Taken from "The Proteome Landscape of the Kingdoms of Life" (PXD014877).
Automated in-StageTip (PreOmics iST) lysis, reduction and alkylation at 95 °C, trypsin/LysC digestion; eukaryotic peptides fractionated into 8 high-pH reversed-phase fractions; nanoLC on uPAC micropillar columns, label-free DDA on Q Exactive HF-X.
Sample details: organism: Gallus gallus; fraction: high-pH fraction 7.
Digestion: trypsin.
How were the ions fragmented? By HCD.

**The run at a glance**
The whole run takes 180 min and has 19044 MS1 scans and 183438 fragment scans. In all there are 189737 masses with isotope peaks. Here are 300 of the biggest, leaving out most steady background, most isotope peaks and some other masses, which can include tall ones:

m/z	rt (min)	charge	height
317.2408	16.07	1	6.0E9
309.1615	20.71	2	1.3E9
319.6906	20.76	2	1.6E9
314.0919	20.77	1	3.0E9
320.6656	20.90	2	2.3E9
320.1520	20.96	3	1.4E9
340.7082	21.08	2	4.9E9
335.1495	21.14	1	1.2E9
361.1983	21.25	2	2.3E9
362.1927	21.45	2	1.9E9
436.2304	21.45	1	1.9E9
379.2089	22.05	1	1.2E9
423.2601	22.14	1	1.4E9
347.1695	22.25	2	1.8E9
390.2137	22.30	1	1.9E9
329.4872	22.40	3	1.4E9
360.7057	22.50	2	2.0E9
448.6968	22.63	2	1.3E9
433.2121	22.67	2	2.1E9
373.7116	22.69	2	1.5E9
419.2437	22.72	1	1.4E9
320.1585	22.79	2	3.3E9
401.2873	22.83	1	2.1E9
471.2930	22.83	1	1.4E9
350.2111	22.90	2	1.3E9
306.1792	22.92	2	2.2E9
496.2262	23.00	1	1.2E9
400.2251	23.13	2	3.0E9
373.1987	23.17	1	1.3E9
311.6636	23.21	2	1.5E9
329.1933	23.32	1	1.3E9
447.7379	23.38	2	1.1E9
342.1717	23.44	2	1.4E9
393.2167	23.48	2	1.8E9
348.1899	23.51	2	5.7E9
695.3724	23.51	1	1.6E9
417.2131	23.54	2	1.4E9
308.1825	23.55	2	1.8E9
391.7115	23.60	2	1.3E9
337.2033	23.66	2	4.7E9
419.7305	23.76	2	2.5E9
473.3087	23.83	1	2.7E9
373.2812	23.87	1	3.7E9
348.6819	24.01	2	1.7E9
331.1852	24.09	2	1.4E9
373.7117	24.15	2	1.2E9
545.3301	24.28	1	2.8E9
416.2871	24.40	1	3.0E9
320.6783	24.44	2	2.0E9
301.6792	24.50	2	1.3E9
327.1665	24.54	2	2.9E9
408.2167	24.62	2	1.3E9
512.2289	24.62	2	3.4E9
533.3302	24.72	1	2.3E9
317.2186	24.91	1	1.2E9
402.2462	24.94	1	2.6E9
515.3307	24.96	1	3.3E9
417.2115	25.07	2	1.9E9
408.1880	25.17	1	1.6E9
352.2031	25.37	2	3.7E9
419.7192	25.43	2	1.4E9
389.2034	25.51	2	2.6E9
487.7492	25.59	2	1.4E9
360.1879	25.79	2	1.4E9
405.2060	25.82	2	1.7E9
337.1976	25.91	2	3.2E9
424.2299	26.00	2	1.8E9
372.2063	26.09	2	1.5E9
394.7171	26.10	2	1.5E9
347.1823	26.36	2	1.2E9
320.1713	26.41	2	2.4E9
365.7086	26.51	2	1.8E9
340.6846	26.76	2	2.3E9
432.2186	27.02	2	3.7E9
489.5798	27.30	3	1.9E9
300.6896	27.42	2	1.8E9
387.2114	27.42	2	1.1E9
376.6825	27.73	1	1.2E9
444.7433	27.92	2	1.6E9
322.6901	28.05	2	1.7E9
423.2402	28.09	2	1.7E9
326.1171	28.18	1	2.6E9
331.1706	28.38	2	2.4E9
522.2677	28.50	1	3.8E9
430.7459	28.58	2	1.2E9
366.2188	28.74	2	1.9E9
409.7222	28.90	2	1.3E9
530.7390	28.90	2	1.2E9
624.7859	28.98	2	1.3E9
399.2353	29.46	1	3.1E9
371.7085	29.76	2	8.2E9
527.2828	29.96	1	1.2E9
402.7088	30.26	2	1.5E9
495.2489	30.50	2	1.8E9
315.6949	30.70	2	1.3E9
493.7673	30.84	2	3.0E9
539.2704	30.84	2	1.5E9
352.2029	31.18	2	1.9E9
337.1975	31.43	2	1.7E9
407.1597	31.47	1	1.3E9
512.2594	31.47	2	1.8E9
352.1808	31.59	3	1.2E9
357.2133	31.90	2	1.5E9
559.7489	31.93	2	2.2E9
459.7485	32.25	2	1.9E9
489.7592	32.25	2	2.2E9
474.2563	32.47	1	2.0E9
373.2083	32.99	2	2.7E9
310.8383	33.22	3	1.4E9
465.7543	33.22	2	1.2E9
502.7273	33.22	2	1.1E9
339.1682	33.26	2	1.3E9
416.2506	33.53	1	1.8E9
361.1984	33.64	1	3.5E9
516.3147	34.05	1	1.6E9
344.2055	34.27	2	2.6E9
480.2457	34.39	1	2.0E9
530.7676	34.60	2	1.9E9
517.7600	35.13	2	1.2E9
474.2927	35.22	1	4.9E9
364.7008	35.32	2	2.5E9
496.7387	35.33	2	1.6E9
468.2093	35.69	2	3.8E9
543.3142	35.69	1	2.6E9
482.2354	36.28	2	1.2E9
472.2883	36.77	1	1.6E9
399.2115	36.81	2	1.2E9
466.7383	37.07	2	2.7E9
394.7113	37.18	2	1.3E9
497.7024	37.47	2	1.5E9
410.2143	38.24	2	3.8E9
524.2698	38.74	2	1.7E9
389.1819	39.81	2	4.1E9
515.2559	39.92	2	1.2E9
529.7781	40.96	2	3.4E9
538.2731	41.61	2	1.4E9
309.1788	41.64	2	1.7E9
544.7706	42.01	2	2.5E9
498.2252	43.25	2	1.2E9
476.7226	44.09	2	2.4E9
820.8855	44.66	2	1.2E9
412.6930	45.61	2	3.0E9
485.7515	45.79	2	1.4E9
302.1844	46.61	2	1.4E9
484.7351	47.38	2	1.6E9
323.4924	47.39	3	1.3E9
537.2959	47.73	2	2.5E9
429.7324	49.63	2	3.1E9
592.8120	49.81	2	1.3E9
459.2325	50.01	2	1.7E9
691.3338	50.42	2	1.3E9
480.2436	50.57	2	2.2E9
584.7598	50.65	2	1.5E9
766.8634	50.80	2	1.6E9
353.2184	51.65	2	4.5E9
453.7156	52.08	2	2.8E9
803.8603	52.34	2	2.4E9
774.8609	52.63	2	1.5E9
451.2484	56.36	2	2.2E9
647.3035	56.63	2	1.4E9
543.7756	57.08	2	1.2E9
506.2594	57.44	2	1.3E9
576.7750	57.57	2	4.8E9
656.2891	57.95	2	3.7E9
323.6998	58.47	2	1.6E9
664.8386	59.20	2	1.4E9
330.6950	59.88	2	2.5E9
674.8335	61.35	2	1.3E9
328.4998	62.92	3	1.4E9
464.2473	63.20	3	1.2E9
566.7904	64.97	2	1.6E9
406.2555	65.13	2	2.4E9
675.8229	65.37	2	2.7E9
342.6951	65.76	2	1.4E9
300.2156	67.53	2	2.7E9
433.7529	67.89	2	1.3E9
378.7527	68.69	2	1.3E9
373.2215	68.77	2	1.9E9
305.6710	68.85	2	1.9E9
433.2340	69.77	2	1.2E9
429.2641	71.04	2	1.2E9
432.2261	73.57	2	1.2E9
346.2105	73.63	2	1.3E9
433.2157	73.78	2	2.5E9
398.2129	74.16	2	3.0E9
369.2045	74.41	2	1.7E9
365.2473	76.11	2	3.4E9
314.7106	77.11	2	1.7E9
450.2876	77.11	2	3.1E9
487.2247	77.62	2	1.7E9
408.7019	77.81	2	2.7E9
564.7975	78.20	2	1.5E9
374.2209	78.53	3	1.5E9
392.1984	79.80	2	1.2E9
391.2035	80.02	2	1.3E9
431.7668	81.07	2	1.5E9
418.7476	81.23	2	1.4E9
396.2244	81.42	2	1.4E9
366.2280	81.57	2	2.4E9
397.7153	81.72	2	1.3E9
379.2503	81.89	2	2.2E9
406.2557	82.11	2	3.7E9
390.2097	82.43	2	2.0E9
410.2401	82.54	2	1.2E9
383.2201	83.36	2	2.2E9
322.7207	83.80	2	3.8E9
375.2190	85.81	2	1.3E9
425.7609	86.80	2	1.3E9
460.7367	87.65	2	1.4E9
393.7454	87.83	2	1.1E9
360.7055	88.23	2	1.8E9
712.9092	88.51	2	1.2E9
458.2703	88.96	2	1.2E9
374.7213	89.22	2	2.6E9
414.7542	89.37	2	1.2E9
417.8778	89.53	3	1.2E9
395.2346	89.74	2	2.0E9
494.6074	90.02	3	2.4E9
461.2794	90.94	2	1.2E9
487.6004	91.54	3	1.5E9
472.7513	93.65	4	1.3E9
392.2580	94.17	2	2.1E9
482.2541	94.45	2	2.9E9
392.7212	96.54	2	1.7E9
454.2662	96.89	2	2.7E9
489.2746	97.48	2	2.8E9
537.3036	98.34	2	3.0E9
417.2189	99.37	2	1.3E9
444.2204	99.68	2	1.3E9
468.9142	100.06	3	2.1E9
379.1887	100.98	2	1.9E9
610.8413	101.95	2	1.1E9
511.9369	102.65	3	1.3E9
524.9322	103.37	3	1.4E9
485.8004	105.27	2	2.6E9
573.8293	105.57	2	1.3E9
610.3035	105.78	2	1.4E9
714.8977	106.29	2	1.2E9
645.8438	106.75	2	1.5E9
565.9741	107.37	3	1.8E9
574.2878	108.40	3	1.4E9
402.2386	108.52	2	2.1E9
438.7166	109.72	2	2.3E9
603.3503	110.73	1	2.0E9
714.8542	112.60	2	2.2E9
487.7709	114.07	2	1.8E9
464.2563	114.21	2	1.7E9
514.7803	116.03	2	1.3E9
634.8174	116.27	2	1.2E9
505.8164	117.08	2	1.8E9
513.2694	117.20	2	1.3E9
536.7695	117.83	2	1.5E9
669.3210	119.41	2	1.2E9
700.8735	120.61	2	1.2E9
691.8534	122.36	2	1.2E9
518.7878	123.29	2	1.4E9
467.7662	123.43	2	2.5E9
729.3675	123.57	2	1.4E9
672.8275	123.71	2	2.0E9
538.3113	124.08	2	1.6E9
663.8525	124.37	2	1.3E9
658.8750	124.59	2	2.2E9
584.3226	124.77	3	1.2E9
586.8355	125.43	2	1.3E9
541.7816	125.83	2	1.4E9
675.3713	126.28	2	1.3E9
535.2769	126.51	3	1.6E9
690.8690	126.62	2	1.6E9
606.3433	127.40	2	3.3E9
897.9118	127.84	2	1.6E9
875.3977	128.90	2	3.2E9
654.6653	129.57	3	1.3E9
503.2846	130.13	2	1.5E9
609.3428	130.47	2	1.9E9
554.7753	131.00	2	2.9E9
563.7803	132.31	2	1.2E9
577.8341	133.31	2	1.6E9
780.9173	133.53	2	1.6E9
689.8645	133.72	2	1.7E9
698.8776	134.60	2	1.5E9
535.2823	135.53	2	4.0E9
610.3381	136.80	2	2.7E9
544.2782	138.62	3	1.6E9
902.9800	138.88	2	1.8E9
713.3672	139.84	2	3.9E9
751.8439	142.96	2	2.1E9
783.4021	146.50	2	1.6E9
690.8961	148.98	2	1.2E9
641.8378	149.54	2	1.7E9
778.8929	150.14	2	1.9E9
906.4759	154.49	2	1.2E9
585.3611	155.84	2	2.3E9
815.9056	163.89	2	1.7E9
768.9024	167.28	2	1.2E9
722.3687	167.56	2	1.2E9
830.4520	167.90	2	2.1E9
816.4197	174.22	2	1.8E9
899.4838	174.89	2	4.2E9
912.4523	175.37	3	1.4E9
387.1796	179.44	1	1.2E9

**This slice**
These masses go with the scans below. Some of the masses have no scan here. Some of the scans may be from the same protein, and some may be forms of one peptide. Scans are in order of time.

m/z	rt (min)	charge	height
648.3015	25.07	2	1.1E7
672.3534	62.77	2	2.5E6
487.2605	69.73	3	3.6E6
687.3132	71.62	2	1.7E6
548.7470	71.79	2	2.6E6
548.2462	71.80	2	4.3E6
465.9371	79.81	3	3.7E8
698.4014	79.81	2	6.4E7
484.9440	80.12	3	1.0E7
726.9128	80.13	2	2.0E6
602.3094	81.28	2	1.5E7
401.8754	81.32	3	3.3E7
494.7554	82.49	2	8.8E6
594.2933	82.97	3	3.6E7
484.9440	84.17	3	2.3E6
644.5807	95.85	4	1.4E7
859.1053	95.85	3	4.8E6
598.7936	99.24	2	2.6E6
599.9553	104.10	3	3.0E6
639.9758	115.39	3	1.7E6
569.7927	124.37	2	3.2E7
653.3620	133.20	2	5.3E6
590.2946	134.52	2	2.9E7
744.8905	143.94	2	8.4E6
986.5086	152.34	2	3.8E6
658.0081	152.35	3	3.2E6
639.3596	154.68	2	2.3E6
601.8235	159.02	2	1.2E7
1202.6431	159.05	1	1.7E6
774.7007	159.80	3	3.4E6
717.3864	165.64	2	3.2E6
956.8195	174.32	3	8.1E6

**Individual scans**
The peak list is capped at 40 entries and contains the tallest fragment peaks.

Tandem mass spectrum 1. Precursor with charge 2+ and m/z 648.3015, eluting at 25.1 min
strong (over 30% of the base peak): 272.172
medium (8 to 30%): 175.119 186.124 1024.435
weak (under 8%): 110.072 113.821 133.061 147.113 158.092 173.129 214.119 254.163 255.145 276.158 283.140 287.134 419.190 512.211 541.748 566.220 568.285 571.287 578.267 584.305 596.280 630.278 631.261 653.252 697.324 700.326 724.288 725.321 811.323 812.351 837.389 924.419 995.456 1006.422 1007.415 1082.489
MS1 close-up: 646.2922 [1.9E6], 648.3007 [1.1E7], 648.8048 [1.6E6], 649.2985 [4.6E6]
Fragment assignments: 110.072 imm H; 158.092 y1-NH3; 175.119 y1; 186.124 a2; 214.119 b2; 254.163 y2-H2O; 255.145 y2-NH3; 272.172 y2; 283.140 b3-H2O; 541.748 y10++; 568.285 a6; 571.287 y5; 578.267 b6-H2O; 596.280 b6; 697.324 a7; 700.326 y6; 725.321 b7; 812.351 b8; 837.389 y7; 924.419 y8; 995.456 y9; 1006.422 b10-H2O; 1007.415 b10-NH3; 1024.435 b10; 1082.489 y10
Peptide call: NVSASHESPDPR [0.99]
Protein: PDZ and LIM domain 5 (PDLIM5, A0A8V0XNV6)

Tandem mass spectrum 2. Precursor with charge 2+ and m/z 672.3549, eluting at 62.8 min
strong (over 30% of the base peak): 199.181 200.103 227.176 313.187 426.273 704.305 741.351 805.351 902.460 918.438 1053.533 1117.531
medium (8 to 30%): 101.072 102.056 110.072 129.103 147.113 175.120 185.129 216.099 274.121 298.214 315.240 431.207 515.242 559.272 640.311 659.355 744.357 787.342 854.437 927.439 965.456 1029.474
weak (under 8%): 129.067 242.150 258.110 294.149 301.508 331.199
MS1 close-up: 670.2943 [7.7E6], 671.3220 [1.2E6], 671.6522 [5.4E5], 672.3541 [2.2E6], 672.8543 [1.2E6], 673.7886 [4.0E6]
Fragment assignments: 101.072 imm Q; 110.072 imm H; 129.103 y1-H2O; 147.113 y1; 185.129 int(LA); 199.181 a2; 200.103 int(AQ); 227.176 b2; 242.150 int(QI); 294.149 y2; 298.214 b3; 313.187 int(LAQ); 426.273 b4; 431.207 y3; 515.242 y9-NH3++; 559.272 y10++; 640.311 y6-CH4SO; 704.305 y6; 741.351 y7-CH4SO; 787.342 y7-H2O; 805.351 y7; 854.437 y8-CH4SO; 918.438 y8; 1029.474 y9-NH3; 1053.533 y10-CH4SO; 1117.531 y10
Peptide call: ILAQITGTDHM[Oxidation]K [0.99]
Protein: PDZ and LIM domain 5 (PDLIM5, A0A8V0XNV6)

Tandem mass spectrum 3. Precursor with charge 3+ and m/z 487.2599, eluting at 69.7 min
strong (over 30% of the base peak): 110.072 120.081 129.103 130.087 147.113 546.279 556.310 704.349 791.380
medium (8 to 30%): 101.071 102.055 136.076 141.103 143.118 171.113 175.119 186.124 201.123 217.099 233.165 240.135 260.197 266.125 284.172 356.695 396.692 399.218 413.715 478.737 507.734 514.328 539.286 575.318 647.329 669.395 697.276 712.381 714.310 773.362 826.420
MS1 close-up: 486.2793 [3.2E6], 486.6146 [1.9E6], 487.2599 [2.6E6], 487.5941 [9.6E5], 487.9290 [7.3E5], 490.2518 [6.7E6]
Fragment assignments: 102.055 imm E; 110.072 imm H; 120.081 b2-H2O++; 143.118 int(GL-CO); 171.113 int(GL); 175.119 y1; 201.123 int(IS); 240.135 b2-NH3; 539.286 b5-NH3; 546.279 y4; 556.310 b5; 647.329 y5; 669.395 b6; 704.349 y6; 791.380 y7
Peptide call: AK[Carbamidomethyl]GLEISGTFSHR [0.60]; else [Carbamidomethyl]-AKGLEISGTFSHR [0.10]
Protein: AP complex subunit beta (AP2B1, A0A8V1ALB1), if the peptide is right

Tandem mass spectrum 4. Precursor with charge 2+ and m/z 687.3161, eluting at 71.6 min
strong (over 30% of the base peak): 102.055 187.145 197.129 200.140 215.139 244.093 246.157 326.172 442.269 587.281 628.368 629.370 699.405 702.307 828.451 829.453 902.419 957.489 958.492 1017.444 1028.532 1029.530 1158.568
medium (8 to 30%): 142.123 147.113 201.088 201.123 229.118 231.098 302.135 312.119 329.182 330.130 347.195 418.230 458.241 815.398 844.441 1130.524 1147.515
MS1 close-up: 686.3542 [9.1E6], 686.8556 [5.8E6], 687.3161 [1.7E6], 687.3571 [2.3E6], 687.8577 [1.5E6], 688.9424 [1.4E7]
Fragment assignments: 102.055 a1; 244.093 b2; 246.157 y2; 329.182 a3; 458.241 y4; 587.281 y5; 702.307 y6; 815.398 y7; 902.419 y8; 1017.444 y9; 1130.524 y10
Peptide call: ENLDSLDEPDAR [0.99]
Protein: AP complex subunit beta (AP2B1, A0A8V1ALB1)

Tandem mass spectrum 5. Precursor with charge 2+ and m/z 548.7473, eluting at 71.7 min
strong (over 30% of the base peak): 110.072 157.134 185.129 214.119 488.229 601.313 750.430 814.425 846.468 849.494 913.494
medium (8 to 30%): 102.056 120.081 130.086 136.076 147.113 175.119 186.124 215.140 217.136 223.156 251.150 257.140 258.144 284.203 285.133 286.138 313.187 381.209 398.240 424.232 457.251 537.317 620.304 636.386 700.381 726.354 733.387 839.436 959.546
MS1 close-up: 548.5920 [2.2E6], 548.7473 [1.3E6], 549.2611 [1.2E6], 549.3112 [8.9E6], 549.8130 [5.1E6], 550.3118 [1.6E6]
Fragment assignments: 102.056 a1; 120.081 imm F; 130.086 y1-NH3; 147.113 y1; 258.144 y2-H2O
Peptide call: EGEEDFLEK picked at isotope +1 [0.40]
Protein: Methionine synthase (MTR, A0A8V0Y243), if the peptide is right

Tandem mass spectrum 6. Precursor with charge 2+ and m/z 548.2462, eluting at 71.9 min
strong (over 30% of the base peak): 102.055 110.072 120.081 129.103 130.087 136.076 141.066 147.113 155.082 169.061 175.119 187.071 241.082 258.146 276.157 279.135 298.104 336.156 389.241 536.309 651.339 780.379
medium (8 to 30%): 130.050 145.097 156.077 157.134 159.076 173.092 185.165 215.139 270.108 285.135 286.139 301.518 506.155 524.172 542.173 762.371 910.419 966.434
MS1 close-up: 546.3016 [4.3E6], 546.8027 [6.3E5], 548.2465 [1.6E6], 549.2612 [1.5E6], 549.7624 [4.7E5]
Fragment assignments: 102.055 a1; 120.081 imm F; 129.103 y1-H2O; 130.087 y1-NH3; 147.113 y1; 159.076 a2; 169.061 b2-H2O; 187.071 b2; 258.146 y2-H2O; 276.157 y2; 298.104 b3-H2O; 389.241 y3; 536.309 y4; 542.173 b5-H2O; 651.339 y5; 762.371 y6-H2O; 780.379 y6; 966.434 y8
Peptide call: EGEEDFLEK [0.99]
Protein: Methionine synthase (MTR, A0A8V0Y243)

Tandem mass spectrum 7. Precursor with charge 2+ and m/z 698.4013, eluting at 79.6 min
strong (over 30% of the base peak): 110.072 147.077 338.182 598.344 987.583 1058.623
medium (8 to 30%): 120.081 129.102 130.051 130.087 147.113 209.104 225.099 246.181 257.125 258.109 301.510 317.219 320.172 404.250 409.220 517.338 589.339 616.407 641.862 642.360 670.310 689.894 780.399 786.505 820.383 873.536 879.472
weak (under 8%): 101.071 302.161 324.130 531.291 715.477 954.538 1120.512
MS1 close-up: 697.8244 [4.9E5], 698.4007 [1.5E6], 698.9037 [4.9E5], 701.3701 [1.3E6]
Fragment assignments: 110.072 imm H; 129.102 y1-H2O; 130.087 y1-NH3; 147.113 y1; 209.104 int(HA); 225.099 int(SH); 246.181 y2; 317.219 y3; 320.172 b3-H2O; 338.182 b3; 404.250 y4; 409.220 b4; 517.338 y5; 531.291 b11-H2O++; 589.339 y12-H2O++; 598.344 y12++; 616.407 y6; 641.862 y13++; 642.360 y13++ iso1; 689.894 precursor-NH3++; 715.477 y7; 780.399 b8; 786.505 y8; 873.536 y9; 879.472 b9; 987.583 y10; 1058.623 y11
Peptide call: LSHANSAVVLSAVK [0.99]
Protein: AP complex subunit beta (AP2B1, A0A8V1ALB1) (or a close relative)

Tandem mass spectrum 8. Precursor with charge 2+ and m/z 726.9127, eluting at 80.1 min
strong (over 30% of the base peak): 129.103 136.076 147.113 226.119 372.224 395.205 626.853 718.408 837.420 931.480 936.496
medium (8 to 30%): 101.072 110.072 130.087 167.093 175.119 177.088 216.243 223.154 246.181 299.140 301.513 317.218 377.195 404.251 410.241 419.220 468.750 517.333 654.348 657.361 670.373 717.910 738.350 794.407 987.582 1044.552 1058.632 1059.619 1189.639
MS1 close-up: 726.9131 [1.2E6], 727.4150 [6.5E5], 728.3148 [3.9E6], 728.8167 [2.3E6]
Relative to scan 7, the neutral mass is about 57.02 Da heavier. The peaks in common include that scan's y1, y2, y3, y4, y5, y10 and y11. Moved by the same mass, divided by the ion's charge: that scan's b3 to 395.205, b8 to 837.420, b9 to 936.496, y12++ to 626.853, y13++ to 670.373.
Fragment assignments: 110.072 imm H; 129.103 y1-H2O; 130.087 y1-NH3; 147.113 y1; 246.181 y2; 317.218 y3; 377.195 b3-H2O; 395.205 b3; 404.251 y4; 419.220 b8++; 468.750 b9++; 517.333 y5; 626.853 y12++; 670.373 y13++; 717.910 precursor-H2O++; 718.408 precursor-NH3++; 738.350 b7; 837.420 b8; 936.496 b9; 987.582 y10; 1058.632 y11; 1189.639 b12-H2O
Peptide call: LSH[Carbamidomethyl]ANSAVVLSAVK [0.90]
Protein: AP complex subunit beta (AP2B1, A0A8V1ALB1) (or a close relative)

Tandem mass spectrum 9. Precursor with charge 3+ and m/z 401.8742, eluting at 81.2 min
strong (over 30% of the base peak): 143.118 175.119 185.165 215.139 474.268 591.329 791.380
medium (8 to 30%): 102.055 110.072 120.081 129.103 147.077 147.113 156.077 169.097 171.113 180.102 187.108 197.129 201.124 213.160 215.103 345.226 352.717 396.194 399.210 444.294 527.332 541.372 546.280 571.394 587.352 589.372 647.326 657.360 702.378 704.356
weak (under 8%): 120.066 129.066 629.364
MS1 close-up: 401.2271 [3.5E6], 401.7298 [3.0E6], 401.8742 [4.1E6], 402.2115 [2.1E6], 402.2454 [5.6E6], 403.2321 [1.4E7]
Fragment assignments: 102.055 imm E; 110.072 imm H; 120.081 imm F; 143.118 a2; 171.113 b2; 175.119 y1; 201.124 int(IS); 396.194 y7++; 399.210 y3; 546.280 y4; 647.326 y5; 791.380 y7
Peptide call: GLEISGTFSHR [0.99]
Protein: AP complex subunit beta (AP2B1, A0A8V1ALB1)

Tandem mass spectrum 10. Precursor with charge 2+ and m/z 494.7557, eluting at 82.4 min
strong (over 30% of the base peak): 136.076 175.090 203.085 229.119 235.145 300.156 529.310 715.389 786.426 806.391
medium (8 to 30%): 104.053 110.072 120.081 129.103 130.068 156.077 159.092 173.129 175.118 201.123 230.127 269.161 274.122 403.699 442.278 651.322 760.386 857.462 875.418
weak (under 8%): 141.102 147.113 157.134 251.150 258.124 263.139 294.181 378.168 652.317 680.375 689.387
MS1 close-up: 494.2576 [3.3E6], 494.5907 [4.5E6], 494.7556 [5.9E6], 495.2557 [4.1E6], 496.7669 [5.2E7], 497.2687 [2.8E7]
Fragment assignments: 104.053 imm M; 159.092 imm W; 175.090 a2; 175.118 y1; 203.085 b2; 230.127 int(AW-CO); 258.124 int(AW); 274.122 b3; 442.278 y4; 529.310 y5; 715.389 y6; 786.426 y7; 857.462 y8
Peptide call: MAAWSPAVR [0.99]
Protein: PAX-interacting protein 1 (PAXIP1, A0A8V1A214)

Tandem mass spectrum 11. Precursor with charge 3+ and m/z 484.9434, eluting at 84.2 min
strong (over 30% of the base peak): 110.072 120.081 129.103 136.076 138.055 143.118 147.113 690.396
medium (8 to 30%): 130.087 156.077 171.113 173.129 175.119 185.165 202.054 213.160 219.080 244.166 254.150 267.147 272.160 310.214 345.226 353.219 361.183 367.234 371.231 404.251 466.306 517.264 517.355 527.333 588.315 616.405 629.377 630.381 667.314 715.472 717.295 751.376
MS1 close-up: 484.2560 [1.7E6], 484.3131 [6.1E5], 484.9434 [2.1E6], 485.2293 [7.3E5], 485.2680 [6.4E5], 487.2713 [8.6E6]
Fragment assignments: 110.072 imm H; 129.103 y1-H2O; 130.087 y1-NH3; 143.118 a1; 147.113 y1; 171.113 b1; 254.150 int(LSA-H2O); 272.160 int(LSA); 371.231 int(VLSA); 404.251 y4; 616.405 y6; 667.314 b6; 715.472 y7
Peptide call: [Carbamidomethyl]-LSHANSAVVLSAVK [0.20]; else LSH[Carbamidomethyl]ANSAVVLSAVK [0.20]
Protein: AP complex subunit beta (AP2B1, A0A8V1ALB1) (or a close relative), if the peptide is right

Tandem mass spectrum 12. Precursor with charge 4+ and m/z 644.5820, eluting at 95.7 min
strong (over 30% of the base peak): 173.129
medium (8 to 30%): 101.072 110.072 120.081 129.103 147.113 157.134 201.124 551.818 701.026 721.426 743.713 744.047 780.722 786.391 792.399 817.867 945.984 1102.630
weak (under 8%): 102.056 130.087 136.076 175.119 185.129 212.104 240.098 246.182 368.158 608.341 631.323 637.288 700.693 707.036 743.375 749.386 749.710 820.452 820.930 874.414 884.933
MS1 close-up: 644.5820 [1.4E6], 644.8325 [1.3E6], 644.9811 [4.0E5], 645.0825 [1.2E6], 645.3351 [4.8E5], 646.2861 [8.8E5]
Fragment assignments: 101.072 imm Q; 102.056 imm E; 110.072 imm H; 120.081 imm F; 129.103 y1-H2O; 130.087 y1-NH3; 147.113 y1; 173.129 a2; 201.124 b2; 212.104 int(PN); 246.182 y2; 551.818 y10++; 608.341 y5; 721.426 y6; 749.386 y20+++; 792.399 y21+++; 945.984 y17++; 1102.630 y10
Peptide call: SLEQQVNHSQQGHPNAVLFSQVK [0.90]
Protein: PAX-interacting protein 1 (PAXIP1, A0A8V1A214)

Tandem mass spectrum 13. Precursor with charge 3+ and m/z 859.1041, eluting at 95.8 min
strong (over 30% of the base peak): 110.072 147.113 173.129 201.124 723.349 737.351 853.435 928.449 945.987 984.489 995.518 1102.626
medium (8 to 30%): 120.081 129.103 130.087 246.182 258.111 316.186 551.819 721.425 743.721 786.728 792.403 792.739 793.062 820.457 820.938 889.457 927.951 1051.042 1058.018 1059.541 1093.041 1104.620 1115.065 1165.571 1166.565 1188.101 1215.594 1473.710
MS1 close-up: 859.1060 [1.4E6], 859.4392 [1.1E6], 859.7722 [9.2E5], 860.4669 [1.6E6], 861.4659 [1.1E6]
The same neutral mass as scan 12, in a different charge state and at about the same time. Recurring here: that scan's b2, y1, y2, y6, y10, y10++, y17++ and y21+++.
Fragment assignments: 110.072 imm H; 120.081 imm F; 129.103 y1-H2O; 130.087 y1-NH3; 147.113 y1; 173.129 a2; 201.124 b2; 246.182 y2; 258.111 int(EQ); 551.819 y10++; 721.425 y6; 737.351 b13++; 792.403 y21+++; 792.739 y21+++ iso1; 853.435 precursor-NH3+++; 927.951 b17++; 928.449 b17++ iso1; 945.987 y17++; 984.489 b18++; 995.518 y18++; 1051.042 y19-NH3++; 1058.018 b19++; 1059.541 y19++; 1102.626 y10; 1115.065 y20-NH3++; 1165.571 b21++; 1188.101 y21++
Peptide call: SLEQQVNHSQQGHPNAVLFSQVK [0.90]
Protein: PAX-interacting protein 1 (PAXIP1, A0A8V1A214)

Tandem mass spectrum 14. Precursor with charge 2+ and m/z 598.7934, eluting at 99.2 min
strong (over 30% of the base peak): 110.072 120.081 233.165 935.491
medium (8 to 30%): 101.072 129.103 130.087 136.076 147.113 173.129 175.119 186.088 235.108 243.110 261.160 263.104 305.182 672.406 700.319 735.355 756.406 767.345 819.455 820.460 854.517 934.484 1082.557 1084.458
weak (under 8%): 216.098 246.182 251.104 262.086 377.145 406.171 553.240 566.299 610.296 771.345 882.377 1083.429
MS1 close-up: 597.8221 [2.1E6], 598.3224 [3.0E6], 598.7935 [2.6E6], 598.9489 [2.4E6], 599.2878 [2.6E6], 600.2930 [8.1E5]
Fragment assignments: 120.081 imm F; 175.119 y1; 235.108 a2; 263.104 b2; 377.145 b3; 566.299 precursor-CH4SO++; 672.406 y6
Peptide call: DFNM[Oxidation]PLSISR picked at isotope +1 [0.60]
Protein: PDZ and LIM domain 5 (PDLIM5, A0A8V0XNV6), if the peptide is right

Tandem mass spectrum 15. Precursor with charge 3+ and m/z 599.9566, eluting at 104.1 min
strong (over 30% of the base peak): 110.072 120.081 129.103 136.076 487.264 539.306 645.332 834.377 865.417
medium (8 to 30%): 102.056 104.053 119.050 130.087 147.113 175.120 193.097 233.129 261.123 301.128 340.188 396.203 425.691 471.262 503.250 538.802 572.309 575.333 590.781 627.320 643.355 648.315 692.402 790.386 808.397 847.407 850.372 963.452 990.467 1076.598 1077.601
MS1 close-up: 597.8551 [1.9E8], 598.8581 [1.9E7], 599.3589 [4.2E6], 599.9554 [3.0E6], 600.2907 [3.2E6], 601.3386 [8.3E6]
Fragment assignments: 102.056 imm E; 110.072 imm H; 120.081 imm F; 136.076 imm Y; 175.120 y1; 301.128 b2; 396.203 b3-H2O; 487.264 y4; 627.320 y6-H2O; 645.332 y6; 648.315 b5; 790.386 y7-H2O; 808.397 y7; 834.377 b7; 847.407 y8-H2O; 865.417 y8; 990.467 b9
Peptide call: HYLSFEGVGYGTPSQR [0.99]
Protein: DnaJ heat shock protein family (Hsp40) member C28 (DNAJC28, A0A8V0YKV1)

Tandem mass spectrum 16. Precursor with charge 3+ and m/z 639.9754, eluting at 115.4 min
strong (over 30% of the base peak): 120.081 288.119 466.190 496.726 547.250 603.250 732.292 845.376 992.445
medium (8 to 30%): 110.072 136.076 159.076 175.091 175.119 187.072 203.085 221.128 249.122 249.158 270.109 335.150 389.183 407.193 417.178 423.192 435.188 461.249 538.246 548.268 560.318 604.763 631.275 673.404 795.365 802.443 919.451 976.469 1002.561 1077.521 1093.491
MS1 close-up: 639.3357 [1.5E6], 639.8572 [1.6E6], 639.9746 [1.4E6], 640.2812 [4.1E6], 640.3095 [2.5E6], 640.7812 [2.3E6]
Fragment assignments: 110.072 imm H; 120.081 imm F; 175.119 y1; 389.183 y7-H2O++; 795.365 y7
Peptide call: PC[Carbamidomethyl]SQHIISVTGFVDSDR [0.35]; else KAESKNALENYSYNMR [0.10]
Protein: PAX-interacting protein 1 (PAXIP1, A0A8V1A214), if the peptide is right

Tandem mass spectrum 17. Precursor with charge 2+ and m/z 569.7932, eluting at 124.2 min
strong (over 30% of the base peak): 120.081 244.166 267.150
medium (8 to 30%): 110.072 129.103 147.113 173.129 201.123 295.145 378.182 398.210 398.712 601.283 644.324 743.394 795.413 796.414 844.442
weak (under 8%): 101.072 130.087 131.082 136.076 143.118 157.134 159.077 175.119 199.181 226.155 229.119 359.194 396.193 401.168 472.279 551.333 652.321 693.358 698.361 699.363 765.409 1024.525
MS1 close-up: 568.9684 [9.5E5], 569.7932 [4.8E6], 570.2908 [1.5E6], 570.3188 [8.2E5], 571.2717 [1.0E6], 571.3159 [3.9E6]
Fragment assignments: 120.081 imm F; 129.103 y1-H2O; 130.087 y1-NH3; 147.113 y1; 173.129 int(TV-CO); 201.123 int(TV); 226.155 y2-H2O; 229.119 int(DI); 244.166 y2; 267.150 a2; 295.145 b2; 359.194 y3; 378.182 b3-H2O; 396.193 b3; 401.168 int(GDID); 472.279 y4; 644.324 y6; 743.394 y7; 844.442 y8
Peptide call: FFTVGDIDPK [0.99]
Protein: PAX-interacting protein 1 (PAXIP1, A0A8V1A214)

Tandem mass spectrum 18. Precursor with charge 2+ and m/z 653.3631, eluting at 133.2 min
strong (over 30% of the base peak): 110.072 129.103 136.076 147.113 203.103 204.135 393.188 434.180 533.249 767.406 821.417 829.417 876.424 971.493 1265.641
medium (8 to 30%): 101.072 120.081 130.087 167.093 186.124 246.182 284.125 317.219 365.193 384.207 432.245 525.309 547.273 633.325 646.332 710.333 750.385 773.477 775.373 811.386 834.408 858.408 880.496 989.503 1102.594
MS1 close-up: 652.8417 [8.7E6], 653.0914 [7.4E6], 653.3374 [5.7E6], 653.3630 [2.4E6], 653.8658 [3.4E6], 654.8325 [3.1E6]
Fragment assignments: 120.081 imm F; 129.103 y1-H2O; 130.087 y1-NH3; 147.113 y1; 186.124 y2-H2O; 204.135 y2; 317.219 y3; 646.332 b5; 775.373 b6; 858.408 b7-H2O; 876.424 b7; 971.493 b8-H2O; 989.503 b8; 1102.594 b9
Peptide call: EGRFRETLLGK [0.75]
Protein: DNA-directed RNA polymerase subunit beta' (rpoC1, P56763, Arabidopsis thaliana), if the peptide is right

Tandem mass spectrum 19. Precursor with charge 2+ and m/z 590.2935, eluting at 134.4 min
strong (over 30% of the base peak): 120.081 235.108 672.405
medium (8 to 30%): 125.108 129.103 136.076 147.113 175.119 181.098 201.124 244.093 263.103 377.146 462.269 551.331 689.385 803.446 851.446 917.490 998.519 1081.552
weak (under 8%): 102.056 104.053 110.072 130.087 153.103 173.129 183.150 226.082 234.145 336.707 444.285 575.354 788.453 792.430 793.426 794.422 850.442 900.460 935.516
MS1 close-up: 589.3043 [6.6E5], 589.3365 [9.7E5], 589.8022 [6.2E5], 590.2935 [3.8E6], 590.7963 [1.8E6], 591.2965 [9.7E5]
Fragment assignments: 104.053 imm M; 120.081 imm F; 173.129 int(TV-CO); 175.119 y1; 201.124 int(TV); 235.108 a2; 263.103 b2; 336.707 y6++; 377.146 b3; 462.269 y4; 575.354 y5; 672.405 y6; 803.446 y7; 900.460 y8-NH3; 917.490 y8
Peptide call: DFNMPLTVSR [0.50]; else DFNMPLSISR [0.40]

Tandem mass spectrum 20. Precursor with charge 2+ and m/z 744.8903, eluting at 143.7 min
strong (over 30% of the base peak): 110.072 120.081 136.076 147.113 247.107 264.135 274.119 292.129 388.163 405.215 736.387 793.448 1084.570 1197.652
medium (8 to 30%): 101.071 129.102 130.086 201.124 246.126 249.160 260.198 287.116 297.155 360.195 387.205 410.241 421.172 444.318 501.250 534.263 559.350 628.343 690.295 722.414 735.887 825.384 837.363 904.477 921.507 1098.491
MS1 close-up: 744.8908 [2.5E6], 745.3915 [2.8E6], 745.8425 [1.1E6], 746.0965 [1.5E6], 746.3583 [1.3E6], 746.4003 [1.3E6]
Fragment assignments: 101.071 a1; 129.102 y1-H2O; 130.086 y1-NH3; 136.076 imm Y; 147.113 y1; 260.198 y2; 264.135 a2; 274.119 b2-H2O; 292.129 b2; 387.205 b3-H2O; 405.215 b3; 421.172 int(AYDA); 444.318 y4; 559.350 y5; 722.414 y6; 735.887 precursor-H2O++; 736.387 precursor-NH3++; 793.448 y7; 904.477 y8-NH3; 921.507 y8; 1084.570 y9; 1098.491 b9-H2O; 1197.652 y10
Peptide call: QYIYQAYDAILK [0.99]
Protein: AP complex subunit beta (AP2B1, A0A8V1ALB1)

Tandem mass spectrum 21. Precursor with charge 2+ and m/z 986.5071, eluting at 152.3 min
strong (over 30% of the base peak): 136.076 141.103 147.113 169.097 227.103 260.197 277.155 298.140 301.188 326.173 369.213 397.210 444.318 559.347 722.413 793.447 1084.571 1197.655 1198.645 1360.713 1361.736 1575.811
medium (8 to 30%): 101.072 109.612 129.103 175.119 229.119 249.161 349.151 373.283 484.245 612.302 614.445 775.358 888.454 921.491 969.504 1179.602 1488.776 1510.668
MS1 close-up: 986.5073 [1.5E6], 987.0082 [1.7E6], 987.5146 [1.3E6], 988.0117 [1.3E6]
Against scan 20, this peptide measures about 483.23 Da heavier. The peaks in common include scan 20's y1, y2, y4, y5, y6, y7, y9 and y10. Shifted by that mass: scan 20's b2 to 775.358 (b7 here), b3 to 888.454 (b8 here).
Fragment assignments: 101.072 imm Q; 129.103 y1-H2O; 136.076 imm Y; 141.103 a2; 147.113 y1; 169.097 b2; 227.103 int(PE); 229.119 int(EV); 249.161 int(YI-CO); 260.197 y2; 277.155 int(YI); 298.140 b3; 326.173 int(PEV); 369.213 a4; 373.283 y3; 397.210 b4; 444.318 y4; 484.245 b5; 559.347 y5; 612.302 b6; 722.413 y6; 775.358 b7; 793.447 y7; 888.454 b8; 1084.571 y9; 1197.655 y10; 1360.713 y11; 1488.776 y12; 1575.811 y13
Peptide call: APEVSQYIYQAYDAILK [0.99]
Protein: AP complex subunit beta (AP2B1, A0A8V1ALB1)

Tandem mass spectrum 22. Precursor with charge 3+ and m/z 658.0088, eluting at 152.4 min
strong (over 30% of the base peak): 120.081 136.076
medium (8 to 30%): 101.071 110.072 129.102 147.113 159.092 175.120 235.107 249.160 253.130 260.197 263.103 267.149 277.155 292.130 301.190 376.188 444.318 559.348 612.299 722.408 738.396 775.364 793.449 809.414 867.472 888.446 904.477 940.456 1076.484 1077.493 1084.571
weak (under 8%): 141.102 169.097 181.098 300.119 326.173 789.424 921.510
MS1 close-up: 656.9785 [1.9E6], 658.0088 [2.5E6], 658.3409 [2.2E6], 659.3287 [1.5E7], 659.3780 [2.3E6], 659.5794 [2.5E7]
The same neutral mass as scan 21, at another charge and at about the same time. The peaks in common include scan 21's b8, y1, y2, y4, y5, y6, y7 and y9.
Fragment assignments: 101.071 imm Q; 129.102 y1-H2O; 136.076 imm Y; 141.102 a2; 147.113 y1; 169.097 b2; 235.107 int(AY); 249.160 int(YI-CO); 260.197 y2; 277.155 int(YI); 292.130 int(QY); 326.173 int(PEV); 444.318 y4; 559.348 y5; 612.299 b6; 722.408 y6; 775.364 b7; 793.449 y7; 888.446 b8; 904.477 y8-NH3; 921.510 y8; 1084.571 y9
Peptide call: APEVSQYIYQAYDAILK [0.99]
Protein: AP complex subunit beta (AP2B1, A0A8V1ALB1)

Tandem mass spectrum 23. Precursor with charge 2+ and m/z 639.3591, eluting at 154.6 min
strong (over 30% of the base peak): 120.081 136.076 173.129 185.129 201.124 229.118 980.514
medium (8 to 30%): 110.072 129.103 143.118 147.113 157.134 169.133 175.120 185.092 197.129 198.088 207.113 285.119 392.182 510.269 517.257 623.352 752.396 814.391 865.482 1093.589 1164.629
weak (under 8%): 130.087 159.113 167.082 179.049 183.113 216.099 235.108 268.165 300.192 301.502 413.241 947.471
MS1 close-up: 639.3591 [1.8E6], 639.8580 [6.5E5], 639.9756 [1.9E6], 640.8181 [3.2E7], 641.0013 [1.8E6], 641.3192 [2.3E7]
Fragment assignments: 136.076 imm Y; 157.134 a2; 175.120 y1; 185.129 b2; 201.124 int(LD-CO); 229.118 int(LD); 413.241 b4; 510.269 y4; 623.352 y5; 752.396 y6; 865.482 y7; 980.514 y8; 1093.589 y9; 1164.629 y10
Peptide call: LALDIEIATYR [0.65]; else LALDLEIATYR [0.30]
Protein: Keratin, type II cytoskeletal 8 (KRT8, P05787, Homo sapiens) (or a close relative)

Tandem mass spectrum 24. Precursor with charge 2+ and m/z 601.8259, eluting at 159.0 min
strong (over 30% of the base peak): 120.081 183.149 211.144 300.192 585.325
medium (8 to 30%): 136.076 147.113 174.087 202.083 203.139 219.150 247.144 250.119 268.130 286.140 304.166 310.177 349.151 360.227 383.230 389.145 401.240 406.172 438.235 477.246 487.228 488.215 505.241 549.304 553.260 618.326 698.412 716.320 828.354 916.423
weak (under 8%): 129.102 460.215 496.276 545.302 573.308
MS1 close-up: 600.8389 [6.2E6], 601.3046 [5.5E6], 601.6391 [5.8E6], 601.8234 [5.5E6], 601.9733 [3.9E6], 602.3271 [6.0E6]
Fragment assignments: 120.081 imm F; 174.087 a2; 183.149 int(IP-CO); 202.083 b2; 203.139 y2; 211.144 int(IP); 268.130 int(PST-H2O); 286.140 int(PST); 300.192 y3; 304.166 int(FGV); 349.151 b3; 383.230 y4-H2O; 389.145 b4-NH3; 401.240 y4; 406.172 b4; 477.246 a5; 487.228 b5-H2O; 488.215 b5-NH3; 496.276 int(PSTPL); 505.241 b5; 585.325 y6; 618.326 b6; 698.412 y7
Peptide call: NSFGVIPSTPLA [0.99]
Protein: AP complex subunit beta (AP2B1, A0A8V1ALB1)

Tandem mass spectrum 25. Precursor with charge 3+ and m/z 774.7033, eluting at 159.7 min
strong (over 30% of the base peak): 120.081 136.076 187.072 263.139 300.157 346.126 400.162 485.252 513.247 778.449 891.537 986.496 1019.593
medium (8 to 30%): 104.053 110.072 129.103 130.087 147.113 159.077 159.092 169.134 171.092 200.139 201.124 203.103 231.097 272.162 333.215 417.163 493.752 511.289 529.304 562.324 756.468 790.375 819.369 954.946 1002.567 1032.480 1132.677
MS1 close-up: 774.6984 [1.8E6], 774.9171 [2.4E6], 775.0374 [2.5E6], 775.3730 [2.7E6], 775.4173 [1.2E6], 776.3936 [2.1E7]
Fragment assignments: 104.053 imm M; 110.072 imm H; 129.103 y1-H2O; 130.087 y1-NH3; 136.076 imm Y; 147.113 y1; 493.752 y8++; 790.375 y6; 986.496 y8
Peptide call: YGMDMGIVNAGNLPVYDDIHK [0.60]
Protein: Methionine synthase (MTR, A0A8V0Y243), if the peptide is right
Probable co-eluting peptide: TEDALQLYNQIIK [z=2] - 231.097 b2; 346.126 b3; 417.163 b4; 778.449 y6; 1019.593 y8; 1132.677 y9

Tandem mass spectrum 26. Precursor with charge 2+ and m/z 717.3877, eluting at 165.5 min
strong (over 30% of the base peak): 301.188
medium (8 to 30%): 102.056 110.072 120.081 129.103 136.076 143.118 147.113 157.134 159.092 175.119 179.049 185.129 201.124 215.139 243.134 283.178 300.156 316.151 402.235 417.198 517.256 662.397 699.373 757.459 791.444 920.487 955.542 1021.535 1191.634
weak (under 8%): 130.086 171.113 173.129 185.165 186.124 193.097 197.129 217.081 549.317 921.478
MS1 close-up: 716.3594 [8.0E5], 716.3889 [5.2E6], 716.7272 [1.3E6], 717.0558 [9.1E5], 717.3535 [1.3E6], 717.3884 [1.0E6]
Fragment assignments: none made
Peptide call: none found

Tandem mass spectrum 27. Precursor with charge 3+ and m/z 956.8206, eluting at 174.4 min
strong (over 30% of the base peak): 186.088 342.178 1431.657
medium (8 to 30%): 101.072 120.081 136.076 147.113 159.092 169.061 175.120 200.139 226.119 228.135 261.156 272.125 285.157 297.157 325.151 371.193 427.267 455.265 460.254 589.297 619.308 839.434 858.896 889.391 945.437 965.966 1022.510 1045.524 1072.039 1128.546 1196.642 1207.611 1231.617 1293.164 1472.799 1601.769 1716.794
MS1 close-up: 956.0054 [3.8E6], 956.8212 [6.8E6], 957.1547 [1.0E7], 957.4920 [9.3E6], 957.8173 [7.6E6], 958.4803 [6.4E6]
Fragment assignments: 101.072 imm Q; 147.113 y1; 169.061 b2-NH3; 186.088 b2; 228.135 int(GIG); 261.156 y2; 272.125 int(GDV); 285.157 b3; 325.151 b4-NH3; 342.178 b4; 371.193 int(GDVV); 427.267 a5; 455.265 b5; 460.254 y4; 589.297 y5; 839.434 y7; 858.896 y16++; 965.966 y18++; 1022.510 y19++; 1072.039 y20++; 1128.546 y10; 1207.611 y23++; 1231.617 b25-H2O++; 1431.657 y13; 1601.769 y15; 1716.794 y16
Peptide call: ANVGIGDVVLTIDGISTDGMTHLEAQNK [0.99]
Protein: PDZ and LIM domain 5 (PDLIM5, A0A8V0XNV6)

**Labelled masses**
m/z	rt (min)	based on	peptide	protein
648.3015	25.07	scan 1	NVSASHESPDPR	PDLIM5
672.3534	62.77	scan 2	ILAQITGTDHM[Oxidation]K	PDLIM5
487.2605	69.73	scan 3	AK[Carbamidomethyl]GLEISGTFSHR (uncertain)	AP2B1, if the peptide is right
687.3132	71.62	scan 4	ENLDSLDEPDAR	AP2B1
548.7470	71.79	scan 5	EGEEDFLEK picked at isotope +1 (only a guess)	MTR, if the peptide is right
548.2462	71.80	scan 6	EGEEDFLEK	MTR
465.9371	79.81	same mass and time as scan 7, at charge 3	LSHANSAVVLSAVK	AP2B1 (or a close relative)
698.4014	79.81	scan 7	LSHANSAVVLSAVK	AP2B1 (or a close relative)
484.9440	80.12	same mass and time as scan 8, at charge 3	LSH[Carbamidomethyl]ANSAVVLSAVK	AP2B1 (or a close relative)
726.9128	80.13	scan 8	LSH[Carbamidomethyl]ANSAVVLSAVK	AP2B1 (or a close relative)
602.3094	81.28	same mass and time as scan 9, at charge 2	GLEISGTFSHR	AP2B1
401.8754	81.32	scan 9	GLEISGTFSHR	AP2B1
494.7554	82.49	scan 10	MAAWSPAVR	PAXIP1
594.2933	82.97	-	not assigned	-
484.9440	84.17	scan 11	[Carbamidomethyl]-LSHANSAVVLSAVK (only a guess)	AP2B1 (or a close relative), if the peptide is right
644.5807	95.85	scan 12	SLEQQVNHSQQGHPNAVLFSQVK	PAXIP1
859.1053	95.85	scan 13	SLEQQVNHSQQGHPNAVLFSQVK	PAXIP1
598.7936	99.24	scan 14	DFNM[Oxidation]PLSISR picked at isotope +1 (uncertain)	PDLIM5, if the peptide is right
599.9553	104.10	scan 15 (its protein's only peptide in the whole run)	HYLSFEGVGYGTPSQR	DNAJC28 (rests on one peptide)
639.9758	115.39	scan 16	PC[Carbamidomethyl]SQHIISVTGFVDSDR (only a guess)	PAXIP1, if the peptide is right
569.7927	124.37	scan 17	FFTVGDIDPK	PAXIP1
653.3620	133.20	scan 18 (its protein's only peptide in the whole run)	EGRFRETLLGK (uncertain)	rpoC1, if the peptide is right (rests on one peptide)
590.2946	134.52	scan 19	DFNMPLTVSR (uncertain)	-
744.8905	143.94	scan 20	QYIYQAYDAILK	AP2B1
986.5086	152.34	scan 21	APEVSQYIYQAYDAILK	AP2B1
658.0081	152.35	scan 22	APEVSQYIYQAYDAILK	AP2B1
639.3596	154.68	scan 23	LALDIEIATYR (I or L uncertain)	KRT8 (or a close relative)
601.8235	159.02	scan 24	NSFGVIPSTPLA	AP2B1
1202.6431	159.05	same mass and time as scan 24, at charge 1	NSFGVIPSTPLA	AP2B1
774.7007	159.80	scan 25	YGMDMGIVNAGNLPVYDDIHK (uncertain)	MTR, if the peptide is right
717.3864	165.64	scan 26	not assigned	-
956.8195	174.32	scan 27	ANVGIGDVVLTIDGISTDGMTHLEAQNK	PDLIM5

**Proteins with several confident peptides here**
- Scans 1, 2 and 27: 3 peptides of PDZ and LIM domain 5 (PDLIM5, A0A8V0XNV6). These scans cover residues 42-69, 157-168 and 483-494 of its 754 residues. Scan 14 may belong here too.
- Scans 4, 7, 8, 9, 20, 21, 22 and 24: 6 peptides of AP complex subunit beta (AP2B1, A0A8V1ALB1). These scans cover residues 248-261, 434-445, 722-732, 760-771 and 920-936 of its 937 residues. 1 of the peptides could also come from a close relative. Scans 3 and 11 may belong here too.
- Scans 10, 12, 13 and 17: 3 peptides of PAX-interacting protein 1 (PAXIP1, A0A8V1A214). These scans cover residues 20-29, 333-341 and 374-396 of its 1087 residues. Scan 16 may belong here too.